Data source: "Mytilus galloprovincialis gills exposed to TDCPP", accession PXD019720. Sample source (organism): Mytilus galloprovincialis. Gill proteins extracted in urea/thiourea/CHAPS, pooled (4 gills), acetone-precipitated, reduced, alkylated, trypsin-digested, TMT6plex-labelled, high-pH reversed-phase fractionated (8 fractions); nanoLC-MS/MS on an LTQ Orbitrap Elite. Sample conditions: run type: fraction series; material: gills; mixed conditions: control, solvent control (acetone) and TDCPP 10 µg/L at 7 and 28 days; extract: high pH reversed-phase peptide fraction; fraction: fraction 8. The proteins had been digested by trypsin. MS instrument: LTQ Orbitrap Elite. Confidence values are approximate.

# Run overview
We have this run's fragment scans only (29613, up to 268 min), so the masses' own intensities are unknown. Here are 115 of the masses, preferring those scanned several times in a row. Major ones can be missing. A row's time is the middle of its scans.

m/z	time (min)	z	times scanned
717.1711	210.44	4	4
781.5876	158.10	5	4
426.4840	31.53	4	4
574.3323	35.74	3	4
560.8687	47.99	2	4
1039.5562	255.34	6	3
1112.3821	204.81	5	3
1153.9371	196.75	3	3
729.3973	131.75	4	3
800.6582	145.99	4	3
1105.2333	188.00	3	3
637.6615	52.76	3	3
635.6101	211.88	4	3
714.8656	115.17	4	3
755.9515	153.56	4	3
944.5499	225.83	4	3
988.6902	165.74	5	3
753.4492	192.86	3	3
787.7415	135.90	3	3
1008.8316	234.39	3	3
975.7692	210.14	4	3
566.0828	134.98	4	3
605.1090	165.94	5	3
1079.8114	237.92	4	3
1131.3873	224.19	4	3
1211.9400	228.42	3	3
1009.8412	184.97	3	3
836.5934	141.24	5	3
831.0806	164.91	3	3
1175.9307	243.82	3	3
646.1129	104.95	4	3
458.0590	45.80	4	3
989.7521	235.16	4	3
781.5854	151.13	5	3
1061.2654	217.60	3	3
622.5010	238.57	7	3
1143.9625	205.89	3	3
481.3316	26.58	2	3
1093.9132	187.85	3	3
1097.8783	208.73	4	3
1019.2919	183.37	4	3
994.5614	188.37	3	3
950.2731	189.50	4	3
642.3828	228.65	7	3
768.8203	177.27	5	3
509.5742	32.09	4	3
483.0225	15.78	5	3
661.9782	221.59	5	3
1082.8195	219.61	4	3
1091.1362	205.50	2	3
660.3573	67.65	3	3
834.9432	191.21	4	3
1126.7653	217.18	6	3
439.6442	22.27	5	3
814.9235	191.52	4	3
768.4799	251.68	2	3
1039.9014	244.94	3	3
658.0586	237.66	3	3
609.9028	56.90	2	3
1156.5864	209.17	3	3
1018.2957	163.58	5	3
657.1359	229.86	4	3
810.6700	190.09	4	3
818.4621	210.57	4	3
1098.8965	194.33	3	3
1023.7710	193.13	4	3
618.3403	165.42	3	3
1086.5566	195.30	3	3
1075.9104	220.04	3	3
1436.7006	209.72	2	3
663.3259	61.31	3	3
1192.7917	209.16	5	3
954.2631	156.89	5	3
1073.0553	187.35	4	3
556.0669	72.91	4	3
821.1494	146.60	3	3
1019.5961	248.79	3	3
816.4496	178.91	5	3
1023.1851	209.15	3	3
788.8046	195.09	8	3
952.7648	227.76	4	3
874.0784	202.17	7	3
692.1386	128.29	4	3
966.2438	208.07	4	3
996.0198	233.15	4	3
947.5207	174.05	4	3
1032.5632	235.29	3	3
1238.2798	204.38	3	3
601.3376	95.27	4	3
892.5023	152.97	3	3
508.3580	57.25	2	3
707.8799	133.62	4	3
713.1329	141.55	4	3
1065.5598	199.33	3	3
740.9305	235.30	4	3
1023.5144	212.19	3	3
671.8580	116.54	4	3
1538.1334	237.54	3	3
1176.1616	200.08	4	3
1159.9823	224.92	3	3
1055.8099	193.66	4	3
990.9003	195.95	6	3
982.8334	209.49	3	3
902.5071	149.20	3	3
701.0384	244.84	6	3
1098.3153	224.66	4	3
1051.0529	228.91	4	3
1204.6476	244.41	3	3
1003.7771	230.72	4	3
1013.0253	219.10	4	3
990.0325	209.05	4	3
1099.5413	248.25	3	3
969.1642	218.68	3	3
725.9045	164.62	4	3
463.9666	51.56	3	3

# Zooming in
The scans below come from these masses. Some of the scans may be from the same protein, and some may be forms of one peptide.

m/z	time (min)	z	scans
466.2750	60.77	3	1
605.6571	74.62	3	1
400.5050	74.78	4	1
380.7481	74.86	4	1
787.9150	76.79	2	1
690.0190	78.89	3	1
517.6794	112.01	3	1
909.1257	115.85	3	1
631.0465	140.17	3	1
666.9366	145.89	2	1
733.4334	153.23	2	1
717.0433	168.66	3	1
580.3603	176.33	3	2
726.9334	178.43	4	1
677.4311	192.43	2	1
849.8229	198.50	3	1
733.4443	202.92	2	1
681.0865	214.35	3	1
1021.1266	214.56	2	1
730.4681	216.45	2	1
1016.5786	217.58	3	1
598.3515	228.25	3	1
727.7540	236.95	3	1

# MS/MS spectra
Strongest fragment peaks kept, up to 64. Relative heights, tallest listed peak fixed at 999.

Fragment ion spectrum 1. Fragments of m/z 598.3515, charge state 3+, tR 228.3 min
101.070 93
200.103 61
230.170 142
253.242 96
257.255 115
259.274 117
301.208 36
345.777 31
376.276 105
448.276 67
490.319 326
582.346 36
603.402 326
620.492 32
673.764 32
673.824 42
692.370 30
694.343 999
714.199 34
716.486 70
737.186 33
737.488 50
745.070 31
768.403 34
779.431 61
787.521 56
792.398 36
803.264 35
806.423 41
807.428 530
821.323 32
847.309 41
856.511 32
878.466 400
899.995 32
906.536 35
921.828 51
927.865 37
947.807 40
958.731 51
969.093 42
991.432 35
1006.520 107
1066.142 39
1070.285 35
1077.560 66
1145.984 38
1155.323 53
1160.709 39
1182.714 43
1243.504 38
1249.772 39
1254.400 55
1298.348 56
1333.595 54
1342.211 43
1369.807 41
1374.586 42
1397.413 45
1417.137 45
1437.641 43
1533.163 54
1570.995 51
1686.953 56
Fragment matches: y1 376.276; y2 490.319; y3 603.402; y4 716.486; y5 787.521; b1 301.208; b2 448.276; b4 694.343; b5 807.428; b6 878.466; b7 1006.520; b8 1077.560; a5 779.431; AQ internal 200.103; Imm-Q 101.070; cleaved tag 230.170
First choice: [+229.1629]-AFMDLAQAILNK[+229.1629] (confidence 0.99)
From: Ras-related protein Rab-10 (MGAL_10B063610, A0A8B6E2U8)

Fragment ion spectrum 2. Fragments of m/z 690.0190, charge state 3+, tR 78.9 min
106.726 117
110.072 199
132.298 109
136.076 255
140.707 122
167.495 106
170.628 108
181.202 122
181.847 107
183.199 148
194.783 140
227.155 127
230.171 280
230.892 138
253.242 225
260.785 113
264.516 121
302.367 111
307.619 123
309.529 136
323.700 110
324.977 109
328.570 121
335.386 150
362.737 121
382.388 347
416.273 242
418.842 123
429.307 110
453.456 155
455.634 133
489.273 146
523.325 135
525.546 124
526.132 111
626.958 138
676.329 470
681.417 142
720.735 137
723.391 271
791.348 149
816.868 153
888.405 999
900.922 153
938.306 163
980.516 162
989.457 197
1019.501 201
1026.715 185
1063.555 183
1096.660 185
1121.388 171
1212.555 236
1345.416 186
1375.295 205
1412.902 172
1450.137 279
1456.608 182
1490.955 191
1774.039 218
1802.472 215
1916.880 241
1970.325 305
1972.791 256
Fragment matches: y6 676.329; y7 791.348; y8 888.405; b4 723.391; b7 980.516; b8-H2O 1063.555; Imm-Y 136.076; cleaved tag 230.171
First choice: SDYK[+229.1629]ASVTVPDSTSPER (confidence 0.80)
From: Heterogeneous nuclear ribonucleoprotein K (MGAL_10B008791, A0A8B6C7U1), if the peptide is right

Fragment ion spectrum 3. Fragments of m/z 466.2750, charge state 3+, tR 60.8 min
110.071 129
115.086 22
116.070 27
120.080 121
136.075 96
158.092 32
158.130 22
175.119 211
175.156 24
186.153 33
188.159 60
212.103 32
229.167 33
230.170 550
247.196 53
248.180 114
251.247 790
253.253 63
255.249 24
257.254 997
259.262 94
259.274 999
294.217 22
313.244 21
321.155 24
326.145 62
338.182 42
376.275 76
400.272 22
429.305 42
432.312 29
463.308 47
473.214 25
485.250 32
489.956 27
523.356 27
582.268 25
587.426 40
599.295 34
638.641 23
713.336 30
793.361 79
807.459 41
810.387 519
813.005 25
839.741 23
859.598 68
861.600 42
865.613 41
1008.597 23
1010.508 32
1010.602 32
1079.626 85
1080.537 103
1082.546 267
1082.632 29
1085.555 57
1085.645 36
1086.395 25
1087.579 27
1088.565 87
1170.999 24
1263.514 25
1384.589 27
Fragment matches: y1 175.119; y2 338.182; y3 485.250; y4 599.295; y5 713.336; y6 810.387; b1 587.426; b1++ 294.217; y1-NH3 158.092; y2-NH3 321.155; y4-NH3 582.268; y6-NH3 793.361; Imm-F 120.080; Imm-Y 136.075; cleaved tag 230.170
First choice: [+229.1629]-K[+229.1629]PNNFYR (confidence 0.99)
From: Contactin 1 (MGAL_10B010122, A0A8B6E9I2)

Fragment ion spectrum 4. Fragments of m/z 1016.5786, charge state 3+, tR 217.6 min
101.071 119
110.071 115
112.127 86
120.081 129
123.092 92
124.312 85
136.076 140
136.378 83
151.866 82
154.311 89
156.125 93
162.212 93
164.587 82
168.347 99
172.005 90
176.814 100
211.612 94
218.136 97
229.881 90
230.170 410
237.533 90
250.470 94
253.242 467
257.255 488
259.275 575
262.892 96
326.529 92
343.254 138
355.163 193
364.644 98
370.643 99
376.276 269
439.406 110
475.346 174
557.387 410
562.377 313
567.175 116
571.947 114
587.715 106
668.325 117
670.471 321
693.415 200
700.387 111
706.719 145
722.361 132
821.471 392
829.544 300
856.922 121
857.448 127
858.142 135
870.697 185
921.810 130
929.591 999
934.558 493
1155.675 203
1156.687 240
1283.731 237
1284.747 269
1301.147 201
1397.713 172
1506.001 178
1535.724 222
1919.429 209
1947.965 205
Fragment matches: y1 376.276; y2 475.346; y3 562.377; y4 693.415; y5 821.471; y6 934.558; b1 343.254; b3 557.387; b4 670.471; b7 929.591; b9 1155.675; b10 1283.731; PEQ internal 355.163; Imm-Q 101.071; Imm-Y 136.076; cleaved tag 230.170; b9 13C 1156.687
First choice: [+229.1629]-IITITGTPEQIQNAQYLLQMSVK[+229.1629] (confidence 0.99)
From: Heterogeneous nuclear ribonucleoprotein K (MGAL_10B008791, A0A8B6C7U1)

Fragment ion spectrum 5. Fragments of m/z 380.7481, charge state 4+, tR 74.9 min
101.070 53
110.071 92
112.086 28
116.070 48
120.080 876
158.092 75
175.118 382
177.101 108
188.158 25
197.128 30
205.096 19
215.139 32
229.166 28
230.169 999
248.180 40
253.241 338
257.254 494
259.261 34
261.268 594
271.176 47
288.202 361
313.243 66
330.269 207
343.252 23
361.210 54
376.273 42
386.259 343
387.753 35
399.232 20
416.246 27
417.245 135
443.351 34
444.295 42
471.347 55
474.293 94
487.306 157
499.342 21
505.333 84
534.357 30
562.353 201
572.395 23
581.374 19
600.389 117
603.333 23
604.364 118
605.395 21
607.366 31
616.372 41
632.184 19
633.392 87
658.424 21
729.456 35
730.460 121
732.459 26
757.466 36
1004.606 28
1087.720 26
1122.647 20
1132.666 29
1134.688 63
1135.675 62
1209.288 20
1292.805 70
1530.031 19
Fragment matches: y1 175.118; y2 288.202; y3 417.245; y4++ 387.753; y5++ 444.295; b4 633.392; y1-NH3 158.092; y2-NH3 271.176; y3-H2O 399.232; a2 101.070; a4 605.395; GFK[+229.1629] internal 562.353; IK[+229.1629]E internal 600.389; Imm-R-NH3 112.086; Imm-F 120.080; cleaved tag 230.169
First choice: AGFK[+229.1629]IK[+229.1629]ELR (confidence 0.99)
From: Heterogeneous nuclear ribonucleoprotein K (MGAL_10B008791, A0A8B6C7U1)

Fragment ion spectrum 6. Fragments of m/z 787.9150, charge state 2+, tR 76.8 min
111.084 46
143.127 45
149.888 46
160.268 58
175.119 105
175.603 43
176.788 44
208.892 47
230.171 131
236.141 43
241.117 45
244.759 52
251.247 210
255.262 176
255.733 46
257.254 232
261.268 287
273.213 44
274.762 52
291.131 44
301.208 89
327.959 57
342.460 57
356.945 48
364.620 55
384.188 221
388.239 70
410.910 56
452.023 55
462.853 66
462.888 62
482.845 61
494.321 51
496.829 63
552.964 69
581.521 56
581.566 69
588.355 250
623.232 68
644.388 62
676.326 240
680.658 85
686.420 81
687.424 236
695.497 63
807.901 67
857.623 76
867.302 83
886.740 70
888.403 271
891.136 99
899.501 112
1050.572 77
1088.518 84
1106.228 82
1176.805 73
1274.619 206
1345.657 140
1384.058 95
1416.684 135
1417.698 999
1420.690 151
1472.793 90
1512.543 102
Fragment matches: y1 175.119; y6 676.326; y8 888.403; y10 1088.518; y12 1274.619; b1 301.208; b2 388.239; b4 588.355; b5 687.424; b7 899.501; y3-NH3 384.188; a1 273.213; cleaved tag 230.171
First choice: [+229.1629]-ASVTVPDSTSPER (confidence 0.99)
From: Heterogeneous nuclear ribonucleoprotein K (MGAL_10B008791, A0A8B6C7U1)

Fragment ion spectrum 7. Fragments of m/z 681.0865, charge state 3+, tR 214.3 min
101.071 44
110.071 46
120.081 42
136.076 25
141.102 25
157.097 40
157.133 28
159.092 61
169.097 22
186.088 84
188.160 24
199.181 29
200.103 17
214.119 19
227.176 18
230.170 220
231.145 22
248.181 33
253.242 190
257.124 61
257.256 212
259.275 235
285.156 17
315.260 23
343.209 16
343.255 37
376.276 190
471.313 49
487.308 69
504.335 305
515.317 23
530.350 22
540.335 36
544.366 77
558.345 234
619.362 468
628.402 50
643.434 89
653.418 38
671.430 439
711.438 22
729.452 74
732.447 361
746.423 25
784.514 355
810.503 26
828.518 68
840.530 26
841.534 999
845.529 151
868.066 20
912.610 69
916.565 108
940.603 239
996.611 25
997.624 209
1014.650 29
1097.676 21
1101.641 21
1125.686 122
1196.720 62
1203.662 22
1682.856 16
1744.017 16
Fragment matches: y1 376.276; y2 504.335; y3 619.362; y4 732.447; y5 845.529; y6 916.565; y8 1101.641; b1 343.255; b2 471.313; b3 558.345; b4 671.430; b5 784.514; b6 841.534; b7 940.603; b8 997.624; b9 1125.686; b10 1196.720; y2-NH3 487.308; b3-H2O 540.335; b4-H2O 653.418; a1 315.260; a3 530.350; a4 643.434; a7 912.610; GV internal 157.097; GQ internal 186.088; LL-CO internal 199.181; QA internal 200.103; GVG internal 214.119; LL internal 227.176; GQA internal 257.124; VGQ internal 285.156; Imm-Q 101.071; cleaved tag 230.170
First choice: [+229.1629]-LQSLLGVGQALIDQK[+229.1629] (confidence 0.99)
From: Spectrin alpha (MGAL_10B045158, A0A8B6D810)

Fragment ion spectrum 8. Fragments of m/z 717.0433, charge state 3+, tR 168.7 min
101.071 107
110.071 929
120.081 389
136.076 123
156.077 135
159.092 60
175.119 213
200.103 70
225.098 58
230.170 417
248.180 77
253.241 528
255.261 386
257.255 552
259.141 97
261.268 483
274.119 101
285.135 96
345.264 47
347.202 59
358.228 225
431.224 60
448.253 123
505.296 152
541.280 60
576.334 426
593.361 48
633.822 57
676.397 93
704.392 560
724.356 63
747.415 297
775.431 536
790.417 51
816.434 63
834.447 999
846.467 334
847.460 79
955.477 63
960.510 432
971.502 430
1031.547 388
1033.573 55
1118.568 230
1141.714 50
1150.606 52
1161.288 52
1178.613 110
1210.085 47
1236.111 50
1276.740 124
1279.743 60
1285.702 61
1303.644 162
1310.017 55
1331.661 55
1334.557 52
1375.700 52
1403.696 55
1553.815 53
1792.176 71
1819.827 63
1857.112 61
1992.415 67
Fragment matches: y1 175.119; y3 347.202; y4 448.253; y6 747.415; y7 834.447; y8 971.502; y9 1118.568; y11 1303.644; b1 358.228; b2 505.296; b3 576.334; b4 704.392; b5 775.431; b6 846.467; b7 960.510; b8 1031.547; b9 1178.613; y2-NH3 259.141; y4-NH3 431.224; y7-H2O 816.434; a4 676.397; AQ internal 200.103; HS internal 225.098; SW internal 274.119; FH internal 285.135; Imm-Q 101.071; Imm-H 110.071; Imm-F 120.081; Imm-W 159.092; cleaved tag 230.170
First choice: [+229.1629]-QFAQAANAFHSWLTATR (confidence 0.99)
From: Spectrin alpha (MGAL_10B045158, A0A8B6D810)

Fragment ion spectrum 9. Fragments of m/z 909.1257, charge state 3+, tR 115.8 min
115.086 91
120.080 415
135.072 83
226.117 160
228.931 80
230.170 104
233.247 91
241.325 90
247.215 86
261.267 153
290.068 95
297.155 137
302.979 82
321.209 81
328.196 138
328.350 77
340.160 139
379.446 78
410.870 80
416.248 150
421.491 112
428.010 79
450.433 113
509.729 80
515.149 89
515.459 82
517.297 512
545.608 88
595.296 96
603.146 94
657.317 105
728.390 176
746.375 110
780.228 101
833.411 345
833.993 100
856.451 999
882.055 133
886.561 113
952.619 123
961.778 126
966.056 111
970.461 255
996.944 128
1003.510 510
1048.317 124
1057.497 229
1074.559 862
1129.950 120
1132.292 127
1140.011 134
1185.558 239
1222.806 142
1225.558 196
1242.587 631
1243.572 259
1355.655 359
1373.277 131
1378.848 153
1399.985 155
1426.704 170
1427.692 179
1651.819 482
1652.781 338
Fragment matches: y7 746.375; y8 833.411; y9 970.461; y10 1057.497; y11 1185.558; y12 1242.587; y13 1355.655; y14 1426.704; y16 1651.819; b1 416.248; b2 517.297; b5 728.390; b6 856.451; b7 1003.510; b8 1074.559; y12-NH3 1225.558; PQ internal 226.117; APQ internal 297.155; PGGQ internal 340.160; Imm-F 120.080; cleaved tag 230.170
First choice: [+229.1629]-WTPGGQFAPQALGQSHSSSVSNPR (confidence 0.99)
From: 5'-3' exoribonuclease (MGAL_10B029655, A0A8B6HRC5)

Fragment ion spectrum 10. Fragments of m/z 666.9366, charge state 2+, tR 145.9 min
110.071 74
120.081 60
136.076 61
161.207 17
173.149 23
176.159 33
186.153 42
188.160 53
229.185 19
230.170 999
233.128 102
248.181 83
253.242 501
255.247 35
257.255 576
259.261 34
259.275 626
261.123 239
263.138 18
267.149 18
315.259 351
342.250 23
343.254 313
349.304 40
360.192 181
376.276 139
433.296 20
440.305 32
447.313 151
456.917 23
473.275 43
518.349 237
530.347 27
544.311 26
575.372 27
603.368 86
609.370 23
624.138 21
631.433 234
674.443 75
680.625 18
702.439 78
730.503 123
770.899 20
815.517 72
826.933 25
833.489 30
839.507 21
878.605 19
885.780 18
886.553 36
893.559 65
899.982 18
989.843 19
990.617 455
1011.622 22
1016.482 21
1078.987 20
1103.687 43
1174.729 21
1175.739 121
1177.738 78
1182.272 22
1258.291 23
Fragment matches: y1 376.276; y2 447.313; y3 518.349; y4 631.433; y5 730.503; y6 893.559; y7 990.617; b1 343.254; b2 440.305; b3 603.368; b4 702.439; b5 815.517; b6 886.553; a1 315.259; a3 575.372; a4 674.443; PYV internal 360.192; PYVL internal 473.275; PYVLA internal 544.311; Imm-Y 136.076; cleaved tag 230.170
First choice: [+229.1629]-LPYVLAAK[+229.1629] (confidence 0.99)
From: Contactin 1 (MGAL_10B010122, A0A8B6E9I2)

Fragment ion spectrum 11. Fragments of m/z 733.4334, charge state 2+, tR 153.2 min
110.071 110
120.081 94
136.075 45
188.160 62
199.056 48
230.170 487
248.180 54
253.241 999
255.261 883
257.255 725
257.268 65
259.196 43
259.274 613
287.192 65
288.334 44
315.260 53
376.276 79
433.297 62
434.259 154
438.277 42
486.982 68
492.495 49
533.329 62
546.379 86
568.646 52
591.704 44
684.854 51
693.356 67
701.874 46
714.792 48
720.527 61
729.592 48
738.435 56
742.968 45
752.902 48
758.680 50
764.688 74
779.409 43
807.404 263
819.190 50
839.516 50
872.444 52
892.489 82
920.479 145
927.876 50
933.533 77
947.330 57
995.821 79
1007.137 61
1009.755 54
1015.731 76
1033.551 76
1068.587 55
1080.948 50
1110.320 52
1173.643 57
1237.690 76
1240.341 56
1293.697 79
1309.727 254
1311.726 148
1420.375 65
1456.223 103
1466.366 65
Fragment matches: y1 376.276; y2 433.297; y3 546.379; y6 933.533; b1 287.192; b2 434.259; b3 533.329; b4 693.356; b5 807.404; b6 920.479; b7 1033.551; a1 259.196; a5 779.409; a6 892.489; Imm-F 120.081; cleaved tag 230.170
First choice: [+229.1629]-GFVC[+57.0215]NLLGK[+229.1629] (confidence 0.75)

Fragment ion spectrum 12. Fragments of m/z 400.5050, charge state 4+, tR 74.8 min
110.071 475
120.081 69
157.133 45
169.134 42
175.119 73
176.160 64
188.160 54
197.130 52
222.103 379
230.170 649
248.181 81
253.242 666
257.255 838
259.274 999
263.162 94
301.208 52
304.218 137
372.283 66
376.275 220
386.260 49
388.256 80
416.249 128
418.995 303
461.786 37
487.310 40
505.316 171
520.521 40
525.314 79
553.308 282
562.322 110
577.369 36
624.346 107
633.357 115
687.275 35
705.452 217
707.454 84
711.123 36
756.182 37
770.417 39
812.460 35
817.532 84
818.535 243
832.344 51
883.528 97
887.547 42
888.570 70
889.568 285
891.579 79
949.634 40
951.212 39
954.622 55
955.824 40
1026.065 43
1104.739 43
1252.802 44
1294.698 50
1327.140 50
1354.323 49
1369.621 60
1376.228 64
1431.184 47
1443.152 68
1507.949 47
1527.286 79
Fragment matches: y1 376.275; y2 505.316; b1 416.249; b2 553.308; b3 624.346; y2-H2O 487.310; a1 388.256; a2 525.314; Imm-H 110.071; cleaved tag 230.170
First choice: [+229.1629]-WHALK[+229.1629]EK[+229.1629] (confidence 0.98)
From: Spectrin alpha (MGAL_10B045158, A0A8B6D810)

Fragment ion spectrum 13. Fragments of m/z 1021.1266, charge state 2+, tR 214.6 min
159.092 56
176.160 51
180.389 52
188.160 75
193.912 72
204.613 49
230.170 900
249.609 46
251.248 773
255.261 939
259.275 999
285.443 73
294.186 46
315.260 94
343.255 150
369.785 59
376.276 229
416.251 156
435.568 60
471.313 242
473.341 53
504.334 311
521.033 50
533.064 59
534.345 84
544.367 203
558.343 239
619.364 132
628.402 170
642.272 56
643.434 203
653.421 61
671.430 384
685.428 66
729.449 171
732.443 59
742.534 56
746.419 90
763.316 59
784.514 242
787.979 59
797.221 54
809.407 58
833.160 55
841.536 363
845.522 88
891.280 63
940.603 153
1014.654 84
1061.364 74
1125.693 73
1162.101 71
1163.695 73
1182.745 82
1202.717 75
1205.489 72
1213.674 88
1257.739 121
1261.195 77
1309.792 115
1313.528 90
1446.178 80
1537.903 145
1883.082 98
The same neutral mass as scan 7, in a different charge state and at about the same time. Recurring here: scan 7's b6, b7, b9, y1, y2, y3, y4 and y5.
Fragment matches: y1 376.276; y2 504.334; y3 619.364; y4 732.443; y5 845.522; y10 1257.739; b1 343.255; b2 471.313; b3 558.343; b4 671.430; b5 784.514; b6 841.536; b7 940.603; b9 1125.693; b11 1309.792; b13 1537.903; b4-H2O 653.421; a1 315.260; a4 643.434; cleaved tag 230.170
First choice: [+229.1629]-LQSLLGVGQALIDQK[+229.1629] (confidence 0.99)
From: Spectrin alpha (MGAL_10B045158, A0A8B6D810)

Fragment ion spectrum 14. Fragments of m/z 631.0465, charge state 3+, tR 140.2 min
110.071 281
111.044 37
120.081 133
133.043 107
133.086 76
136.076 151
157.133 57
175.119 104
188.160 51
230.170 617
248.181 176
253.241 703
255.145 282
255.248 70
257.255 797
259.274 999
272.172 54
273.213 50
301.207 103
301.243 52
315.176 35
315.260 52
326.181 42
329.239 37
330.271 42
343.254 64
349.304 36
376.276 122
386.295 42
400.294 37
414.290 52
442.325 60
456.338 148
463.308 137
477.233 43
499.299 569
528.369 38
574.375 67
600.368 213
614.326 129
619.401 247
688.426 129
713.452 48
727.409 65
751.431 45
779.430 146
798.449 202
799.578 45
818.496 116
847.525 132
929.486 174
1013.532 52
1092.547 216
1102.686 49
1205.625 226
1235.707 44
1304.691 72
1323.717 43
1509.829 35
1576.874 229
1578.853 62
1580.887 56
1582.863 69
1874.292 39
Fragment matches: y1 175.119; y2 272.172; y5 499.299; y6 614.326; y7 727.409; y8 798.449; y9 929.486; y10 1092.547; y11 1205.625; y12 1304.691; b3 799.578; b3++ 400.294; y2-NH3 255.145; y3-NH3 326.181; Imm-Y 136.076; cleaved tag 230.170
First choice: [+229.1629]-K[+229.1629]VLYMAIDGVAPR (confidence 0.99)
From: 5'-3' exoribonuclease (MGAL_10B029655, A0A8B6HRC5)

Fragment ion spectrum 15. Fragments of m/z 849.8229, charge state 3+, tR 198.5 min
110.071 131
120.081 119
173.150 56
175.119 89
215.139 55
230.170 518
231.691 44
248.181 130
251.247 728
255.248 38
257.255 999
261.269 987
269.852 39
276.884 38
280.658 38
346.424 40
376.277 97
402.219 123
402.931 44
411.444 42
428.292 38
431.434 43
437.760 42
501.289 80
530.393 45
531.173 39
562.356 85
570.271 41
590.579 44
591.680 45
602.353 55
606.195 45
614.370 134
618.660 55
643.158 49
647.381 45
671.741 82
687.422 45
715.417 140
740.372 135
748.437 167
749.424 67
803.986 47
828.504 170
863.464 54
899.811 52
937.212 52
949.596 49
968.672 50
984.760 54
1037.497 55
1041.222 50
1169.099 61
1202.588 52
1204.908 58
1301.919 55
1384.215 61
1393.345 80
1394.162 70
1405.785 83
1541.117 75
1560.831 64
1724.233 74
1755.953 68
Fragment matches: y1 376.277; y2 562.356; y3 748.437; y4 863.464; y7 1405.785; b2 402.219; b3 501.289; b4 614.370; b5 715.417; b6 828.504; y5-NH3++ 602.353; a5 687.422; cleaved tag 230.170
First choice: [+229.1629]-GDVLTLLNSANK[+229.1629]DWWK[+229.1629] (confidence 0.99)
From: Spectrin alpha (MGAL_10B045158, A0A8B6D810)

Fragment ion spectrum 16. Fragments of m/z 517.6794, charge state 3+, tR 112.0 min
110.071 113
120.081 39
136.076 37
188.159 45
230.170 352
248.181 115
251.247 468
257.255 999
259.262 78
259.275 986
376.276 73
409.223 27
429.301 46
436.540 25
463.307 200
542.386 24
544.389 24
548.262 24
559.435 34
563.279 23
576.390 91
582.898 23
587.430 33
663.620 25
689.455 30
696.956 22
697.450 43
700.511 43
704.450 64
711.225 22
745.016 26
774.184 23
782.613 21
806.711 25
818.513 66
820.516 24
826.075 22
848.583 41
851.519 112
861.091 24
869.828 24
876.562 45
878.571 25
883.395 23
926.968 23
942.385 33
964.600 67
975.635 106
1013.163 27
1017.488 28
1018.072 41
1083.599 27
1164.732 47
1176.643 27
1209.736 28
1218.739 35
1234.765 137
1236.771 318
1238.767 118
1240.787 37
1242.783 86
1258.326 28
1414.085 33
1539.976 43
Fragment matches: y1 376.276; y2 463.307; y3 576.390; y4 704.450; y5 851.519; y6 964.600; b1 587.430; b2 700.511; b4 975.635; a1 559.435; Imm-F 120.081; cleaved tag 230.170
First choice: [+229.1629]-K[+229.1629]LFQISK[+229.1629] (confidence 0.90)
From: Uncharacterized protein (MGAL_10B014376, A0A8B6HNV5)

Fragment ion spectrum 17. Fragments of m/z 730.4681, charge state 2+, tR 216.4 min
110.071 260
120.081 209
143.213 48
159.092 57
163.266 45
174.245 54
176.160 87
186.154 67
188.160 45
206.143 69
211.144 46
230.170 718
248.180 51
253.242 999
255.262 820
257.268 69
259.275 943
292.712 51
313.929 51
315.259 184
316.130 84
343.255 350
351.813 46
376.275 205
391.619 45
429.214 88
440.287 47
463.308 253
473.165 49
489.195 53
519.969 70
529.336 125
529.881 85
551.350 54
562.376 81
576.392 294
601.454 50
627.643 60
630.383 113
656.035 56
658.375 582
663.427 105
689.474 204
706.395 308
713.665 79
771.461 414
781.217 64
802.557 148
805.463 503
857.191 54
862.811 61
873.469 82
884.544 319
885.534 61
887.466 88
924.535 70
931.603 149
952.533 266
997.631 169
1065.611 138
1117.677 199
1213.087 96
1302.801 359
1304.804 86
Fragment matches: y1 376.275; y2 463.308; y3 576.392; y4 689.474; y5 802.557; y6 931.603; y7 1117.677; b1 343.255; b2 529.336; b3 658.375; b4 771.461; b5 884.544; b6 997.631; a1 315.259; a3 630.383; WEL internal 429.214; Imm-W 159.092; cleaved tag 230.170
First choice: [+229.1629]-LWELLLSK[+229.1629] (confidence 0.99)
From: Spectrin alpha (MGAL_10B045158, A0A8B6D810)
Looks chimeric with: [+229.1629]-ISFEVFLPILHTVSK[+229.1629] (3+), giving y3 562.376; y4 663.427; b4 706.395; b5 805.463; b6 952.533

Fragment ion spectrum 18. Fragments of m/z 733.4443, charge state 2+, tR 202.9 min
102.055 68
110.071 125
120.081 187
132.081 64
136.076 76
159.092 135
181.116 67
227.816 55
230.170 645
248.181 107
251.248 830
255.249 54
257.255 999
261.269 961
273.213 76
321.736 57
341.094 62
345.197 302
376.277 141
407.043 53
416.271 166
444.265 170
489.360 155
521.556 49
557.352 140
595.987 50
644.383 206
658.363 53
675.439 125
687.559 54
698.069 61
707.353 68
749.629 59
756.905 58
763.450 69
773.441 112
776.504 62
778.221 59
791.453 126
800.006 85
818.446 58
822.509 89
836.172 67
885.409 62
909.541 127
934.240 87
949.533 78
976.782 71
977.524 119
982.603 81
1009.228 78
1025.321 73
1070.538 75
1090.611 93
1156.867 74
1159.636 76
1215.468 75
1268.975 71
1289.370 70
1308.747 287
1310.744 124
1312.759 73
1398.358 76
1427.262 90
Fragment matches: y1 376.277; y2 489.360; y3 675.439; y4 822.509; y5 909.541; b1 345.197; b2 444.265; b3 557.352; b4 644.383; b5 791.453; b6 977.524; b7 1090.611; b5-H2O 773.441; a2 416.271; a6 949.533; Imm-F 120.081; Imm-W 159.092; cleaved tag 230.170
First choice: [+229.1629]-DVLSFWLK[+229.1629] (confidence 0.99)
From: Solute carrier family 3 (Neutral and basic amino acid transporter), member 1 (MGAL_10B091771, A0A8B6HKA7)

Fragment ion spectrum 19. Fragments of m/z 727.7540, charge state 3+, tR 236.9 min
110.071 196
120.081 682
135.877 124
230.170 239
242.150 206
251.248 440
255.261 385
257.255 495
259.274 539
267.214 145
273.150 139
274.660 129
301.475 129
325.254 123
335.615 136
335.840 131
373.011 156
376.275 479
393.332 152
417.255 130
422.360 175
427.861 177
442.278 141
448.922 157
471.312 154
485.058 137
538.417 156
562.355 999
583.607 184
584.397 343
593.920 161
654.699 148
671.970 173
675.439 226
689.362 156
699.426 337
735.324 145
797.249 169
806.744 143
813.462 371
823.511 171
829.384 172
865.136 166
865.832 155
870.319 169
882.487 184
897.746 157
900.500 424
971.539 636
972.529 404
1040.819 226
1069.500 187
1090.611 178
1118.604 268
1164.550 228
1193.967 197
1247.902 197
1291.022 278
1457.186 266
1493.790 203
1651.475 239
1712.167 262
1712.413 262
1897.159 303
Fragment matches: y1 376.275; y2 562.355; y3 675.439; b3 471.312; b4 584.397; b5 699.426; b6 813.462; b7 900.500; b8 971.539; b9 1118.604; b7-H2O 882.487; a9 1090.611; Imm-F 120.081; cleaved tag 230.170
First choice: [+229.1629]-AGLIDNSAFLQFIWK[+229.1629] (confidence 0.99)
From: Spectrin alpha (MGAL_10B045158, A0A8B6D810)

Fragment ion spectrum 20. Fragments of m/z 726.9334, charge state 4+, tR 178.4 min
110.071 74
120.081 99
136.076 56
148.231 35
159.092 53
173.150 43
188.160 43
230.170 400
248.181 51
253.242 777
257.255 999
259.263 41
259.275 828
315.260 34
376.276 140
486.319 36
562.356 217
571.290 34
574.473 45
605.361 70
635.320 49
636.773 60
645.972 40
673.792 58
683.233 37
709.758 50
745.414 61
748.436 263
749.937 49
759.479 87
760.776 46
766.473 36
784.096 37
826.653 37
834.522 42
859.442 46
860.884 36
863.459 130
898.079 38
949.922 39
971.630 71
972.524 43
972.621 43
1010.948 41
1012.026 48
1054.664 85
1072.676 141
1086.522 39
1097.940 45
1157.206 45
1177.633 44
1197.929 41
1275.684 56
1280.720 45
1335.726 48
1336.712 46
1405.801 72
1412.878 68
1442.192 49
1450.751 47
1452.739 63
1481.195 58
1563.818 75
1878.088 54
Relative to scan 15, the neutral mass is about 357.26 Da heavier. Recurring here: scan 15's y1, y2, y3, y4 and y7. Shifted by that mass: scan 15's b2 to 759.479 (b3 here), b4 to 971.630 (b5 here), b5 to 1072.676 (b6 here).
Fragment matches: y1 376.276; y2 562.356; y3 748.436; y4 863.459; y7 1405.801; b3 759.479; b5 971.630; b5++ 486.319; b6 1072.676; b9 1412.878; b6-H2O 1054.664; Imm-W 159.092; cleaved tag 230.170
First choice: [+229.1629]-K[+229.1629]GDVLTLLNSANK[+229.1629]DWWK[+229.1629] (confidence 0.99)
From: Spectrin alpha (MGAL_10B045158, A0A8B6D810)

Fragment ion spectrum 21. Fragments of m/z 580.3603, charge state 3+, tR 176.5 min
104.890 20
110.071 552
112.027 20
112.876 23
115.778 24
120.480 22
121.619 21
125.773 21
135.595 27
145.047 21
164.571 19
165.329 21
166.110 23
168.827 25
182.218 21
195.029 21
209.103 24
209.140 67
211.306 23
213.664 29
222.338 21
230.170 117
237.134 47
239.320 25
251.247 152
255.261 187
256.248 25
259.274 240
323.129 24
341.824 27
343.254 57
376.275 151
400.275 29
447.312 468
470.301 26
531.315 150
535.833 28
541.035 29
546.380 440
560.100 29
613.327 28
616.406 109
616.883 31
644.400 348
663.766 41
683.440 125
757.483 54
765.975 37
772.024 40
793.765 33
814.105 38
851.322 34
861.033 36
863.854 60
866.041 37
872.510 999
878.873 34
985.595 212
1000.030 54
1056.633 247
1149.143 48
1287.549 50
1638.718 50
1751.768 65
Fragment matches: y1 376.275; y2 447.312; y3 546.380; y4 683.440; b1 343.254; b2 400.275; b3 531.315; b4 644.400; b5 757.483; b6 872.510; b7 985.595; b8 1056.633; a4 616.406; AH internal 209.103; HV-CO internal 209.140; HV internal 237.134; Imm-H 110.071; cleaved tag 230.170
First choice: [+229.1629]-LGMIIDLAHVAK[+229.1629] (confidence 0.99)
From: Dipeptidase (MGAL_10B022806, A0A8B6DQE9)

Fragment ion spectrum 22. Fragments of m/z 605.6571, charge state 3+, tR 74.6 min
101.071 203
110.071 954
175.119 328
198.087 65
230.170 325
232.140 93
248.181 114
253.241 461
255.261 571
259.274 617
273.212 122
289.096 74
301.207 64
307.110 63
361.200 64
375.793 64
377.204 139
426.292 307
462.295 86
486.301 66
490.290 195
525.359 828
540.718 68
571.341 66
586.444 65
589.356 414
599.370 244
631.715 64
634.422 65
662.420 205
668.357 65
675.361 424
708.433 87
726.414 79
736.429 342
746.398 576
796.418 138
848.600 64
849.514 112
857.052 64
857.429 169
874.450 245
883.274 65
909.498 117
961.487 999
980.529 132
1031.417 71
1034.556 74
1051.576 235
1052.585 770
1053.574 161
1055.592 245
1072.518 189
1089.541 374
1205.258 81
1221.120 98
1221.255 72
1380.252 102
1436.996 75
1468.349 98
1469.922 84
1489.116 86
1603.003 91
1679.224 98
Fragment matches: y1 175.119; y2 232.140; y6 675.361; y7 746.398; y8 874.450; y9 961.487; y10 1089.541; b1 377.204; b2 490.290; b3 589.356; b4 726.414; y8-NH3 857.429; y10-NH3 1072.518; b2-CH4SO 426.292; b3-CH4SO 525.359; b3-H2O 571.341; b4-CH4SO 662.420; a2 462.295; AGC[+57.0215] internal 289.096; Imm-Q 101.071; Imm-H 110.071; cleaved tag 230.170
First choice: [+229.1629]-M[+15.9949]LVHQSQAGC[+57.0215]IIGR (confidence 0.99)
From: Heterogeneous nuclear ribonucleoprotein K (MGAL_10B008791, A0A8B6C7U1)

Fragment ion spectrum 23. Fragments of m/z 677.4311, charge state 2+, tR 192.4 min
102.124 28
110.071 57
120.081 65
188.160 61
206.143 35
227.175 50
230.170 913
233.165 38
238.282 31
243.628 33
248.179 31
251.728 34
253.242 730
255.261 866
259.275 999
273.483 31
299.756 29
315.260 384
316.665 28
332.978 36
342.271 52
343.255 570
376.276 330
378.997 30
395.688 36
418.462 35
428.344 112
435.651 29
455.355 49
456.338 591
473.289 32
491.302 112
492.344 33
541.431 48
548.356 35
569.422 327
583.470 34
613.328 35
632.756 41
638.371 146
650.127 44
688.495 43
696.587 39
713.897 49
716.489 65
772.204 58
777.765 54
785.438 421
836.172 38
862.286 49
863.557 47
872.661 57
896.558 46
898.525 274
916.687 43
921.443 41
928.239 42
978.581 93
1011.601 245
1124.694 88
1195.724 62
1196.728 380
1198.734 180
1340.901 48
Fragment matches: y1 376.276; y2 491.302; y3 638.371; y4 785.438; y5 898.525; y6 1011.601; b1 343.255; b2 456.338; b3 569.422; b4 716.489; b5 863.557; b6 978.581; y2-H2O 473.289; a1 315.260; a2 428.344; a3 541.431; a4 688.495; Imm-F 120.081; cleaved tag 230.170
First choice: [+229.1629]-LIIFFDK[+229.1629] (confidence 0.99)
From: Lupus La protein (MGAL_10B084019, A0A8B6G660)

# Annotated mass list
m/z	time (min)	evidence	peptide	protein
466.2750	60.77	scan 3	[+229.1629]-K[+229.1629]PNNFYR	Contactin 1 (A0A8B6E9I2)
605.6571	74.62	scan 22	[+229.1629]-M[+15.9949]LVHQSQAGC[+57.0215]IIGR	Heterogeneous nuclear ribonucleoprotein K (A0A8B6C7U1)
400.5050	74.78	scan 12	[+229.1629]-WHALK[+229.1629]EK[+229.1629]	Spectrin alpha (A0A8B6D810)
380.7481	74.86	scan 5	AGFK[+229.1629]IK[+229.1629]ELR	Heterogeneous nuclear ribonucleoprotein K (A0A8B6C7U1)
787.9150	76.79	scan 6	[+229.1629]-ASVTVPDSTSPER	Heterogeneous nuclear ribonucleoprotein K (A0A8B6C7U1)
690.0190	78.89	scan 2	SDYK[+229.1629]ASVTVPDSTSPER (uncertain)	Heterogeneous nuclear ribonucleoprotein K (A0A8B6C7U1), if the peptide is right
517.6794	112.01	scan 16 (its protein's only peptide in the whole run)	[+229.1629]-K[+229.1629]LFQISK[+229.1629]	Uncharacterized protein (A0A8B6HNV5) (rests on one peptide)
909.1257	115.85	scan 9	[+229.1629]-WTPGGQFAPQALGQSHSSSVSNPR	5'-3' exoribonuclease (A0A8B6HRC5)
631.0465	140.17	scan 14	[+229.1629]-K[+229.1629]VLYMAIDGVAPR	5'-3' exoribonuclease (A0A8B6HRC5)
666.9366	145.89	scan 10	[+229.1629]-LPYVLAAK[+229.1629]	Contactin 1 (A0A8B6E9I2)
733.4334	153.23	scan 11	[+229.1629]-GFVC[+57.0215]NLLGK[+229.1629] (uncertain)	-
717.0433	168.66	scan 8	[+229.1629]-QFAQAANAFHSWLTATR	Spectrin alpha (A0A8B6D810)
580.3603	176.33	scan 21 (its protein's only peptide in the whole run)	[+229.1629]-LGMIIDLAHVAK[+229.1629]	Dipeptidase (A0A8B6DQE9) (rests on one peptide)
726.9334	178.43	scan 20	[+229.1629]-K[+229.1629]GDVLTLLNSANK[+229.1629]DWWK[+229.1629]	Spectrin alpha (A0A8B6D810)
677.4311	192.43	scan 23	[+229.1629]-LIIFFDK[+229.1629]	Lupus La protein (A0A8B6G660)
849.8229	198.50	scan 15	[+229.1629]-GDVLTLLNSANK[+229.1629]DWWK[+229.1629]	Spectrin alpha (A0A8B6D810)
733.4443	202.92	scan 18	[+229.1629]-DVLSFWLK[+229.1629]	Solute carrier family 3 (Neutral and basic amino acid transporter), member 1 (A0A8B6HKA7)
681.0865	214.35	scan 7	[+229.1629]-LQSLLGVGQALIDQK[+229.1629]	Spectrin alpha (A0A8B6D810)
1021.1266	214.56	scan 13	[+229.1629]-LQSLLGVGQALIDQK[+229.1629]	Spectrin alpha (A0A8B6D810)
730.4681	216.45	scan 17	[+229.1629]-LWELLLSK[+229.1629]	Spectrin alpha (A0A8B6D810)
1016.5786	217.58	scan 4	[+229.1629]-IITITGTPEQIQNAQYLLQMSVK[+229.1629]	Heterogeneous nuclear ribonucleoprotein K (A0A8B6C7U1)
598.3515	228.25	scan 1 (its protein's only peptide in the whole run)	[+229.1629]-AFMDLAQAILNK[+229.1629]	Ras-related protein Rab-10 (A0A8B6E2U8) (rests on one peptide)
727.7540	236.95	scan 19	[+229.1629]-AGLIDNSAFLQFIWK[+229.1629]	Spectrin alpha (A0A8B6D810)

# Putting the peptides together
- Scans 3 and 10: 2 peptides of Contactin 1 (MGAL_10B010122, A0A8B6E9I2). These scans cover residues 47-54 and 711-717 of its 1277 residues.
- Scans 4, 5, 6 and 22: 4 peptides of Heterogeneous nuclear ribonucleoprotein K (MGAL_10B008791, A0A8B6C7U1). These scans cover residues 113-125, 164-186 and 511-533 of its 539 residues. Scan 2 may belong here too.
- Scans 7, 8, 12, 13, 15, 17, 19 and 20: 7 peptides of Spectrin alpha (MGAL_10B045158, A0A8B6D810). These scans cover residues 133-140, 881-887, 1005-1021, 1563-1577, 1927-1941 and 2166-2182 of its 2423 residues.
- Scans 9 and 14: 2 peptides of 5'-3' exoribonuclease (MGAL_10B029655, A0A8B6HRC5). These scans cover residues 96-108 and 434-457 of its 996 residues.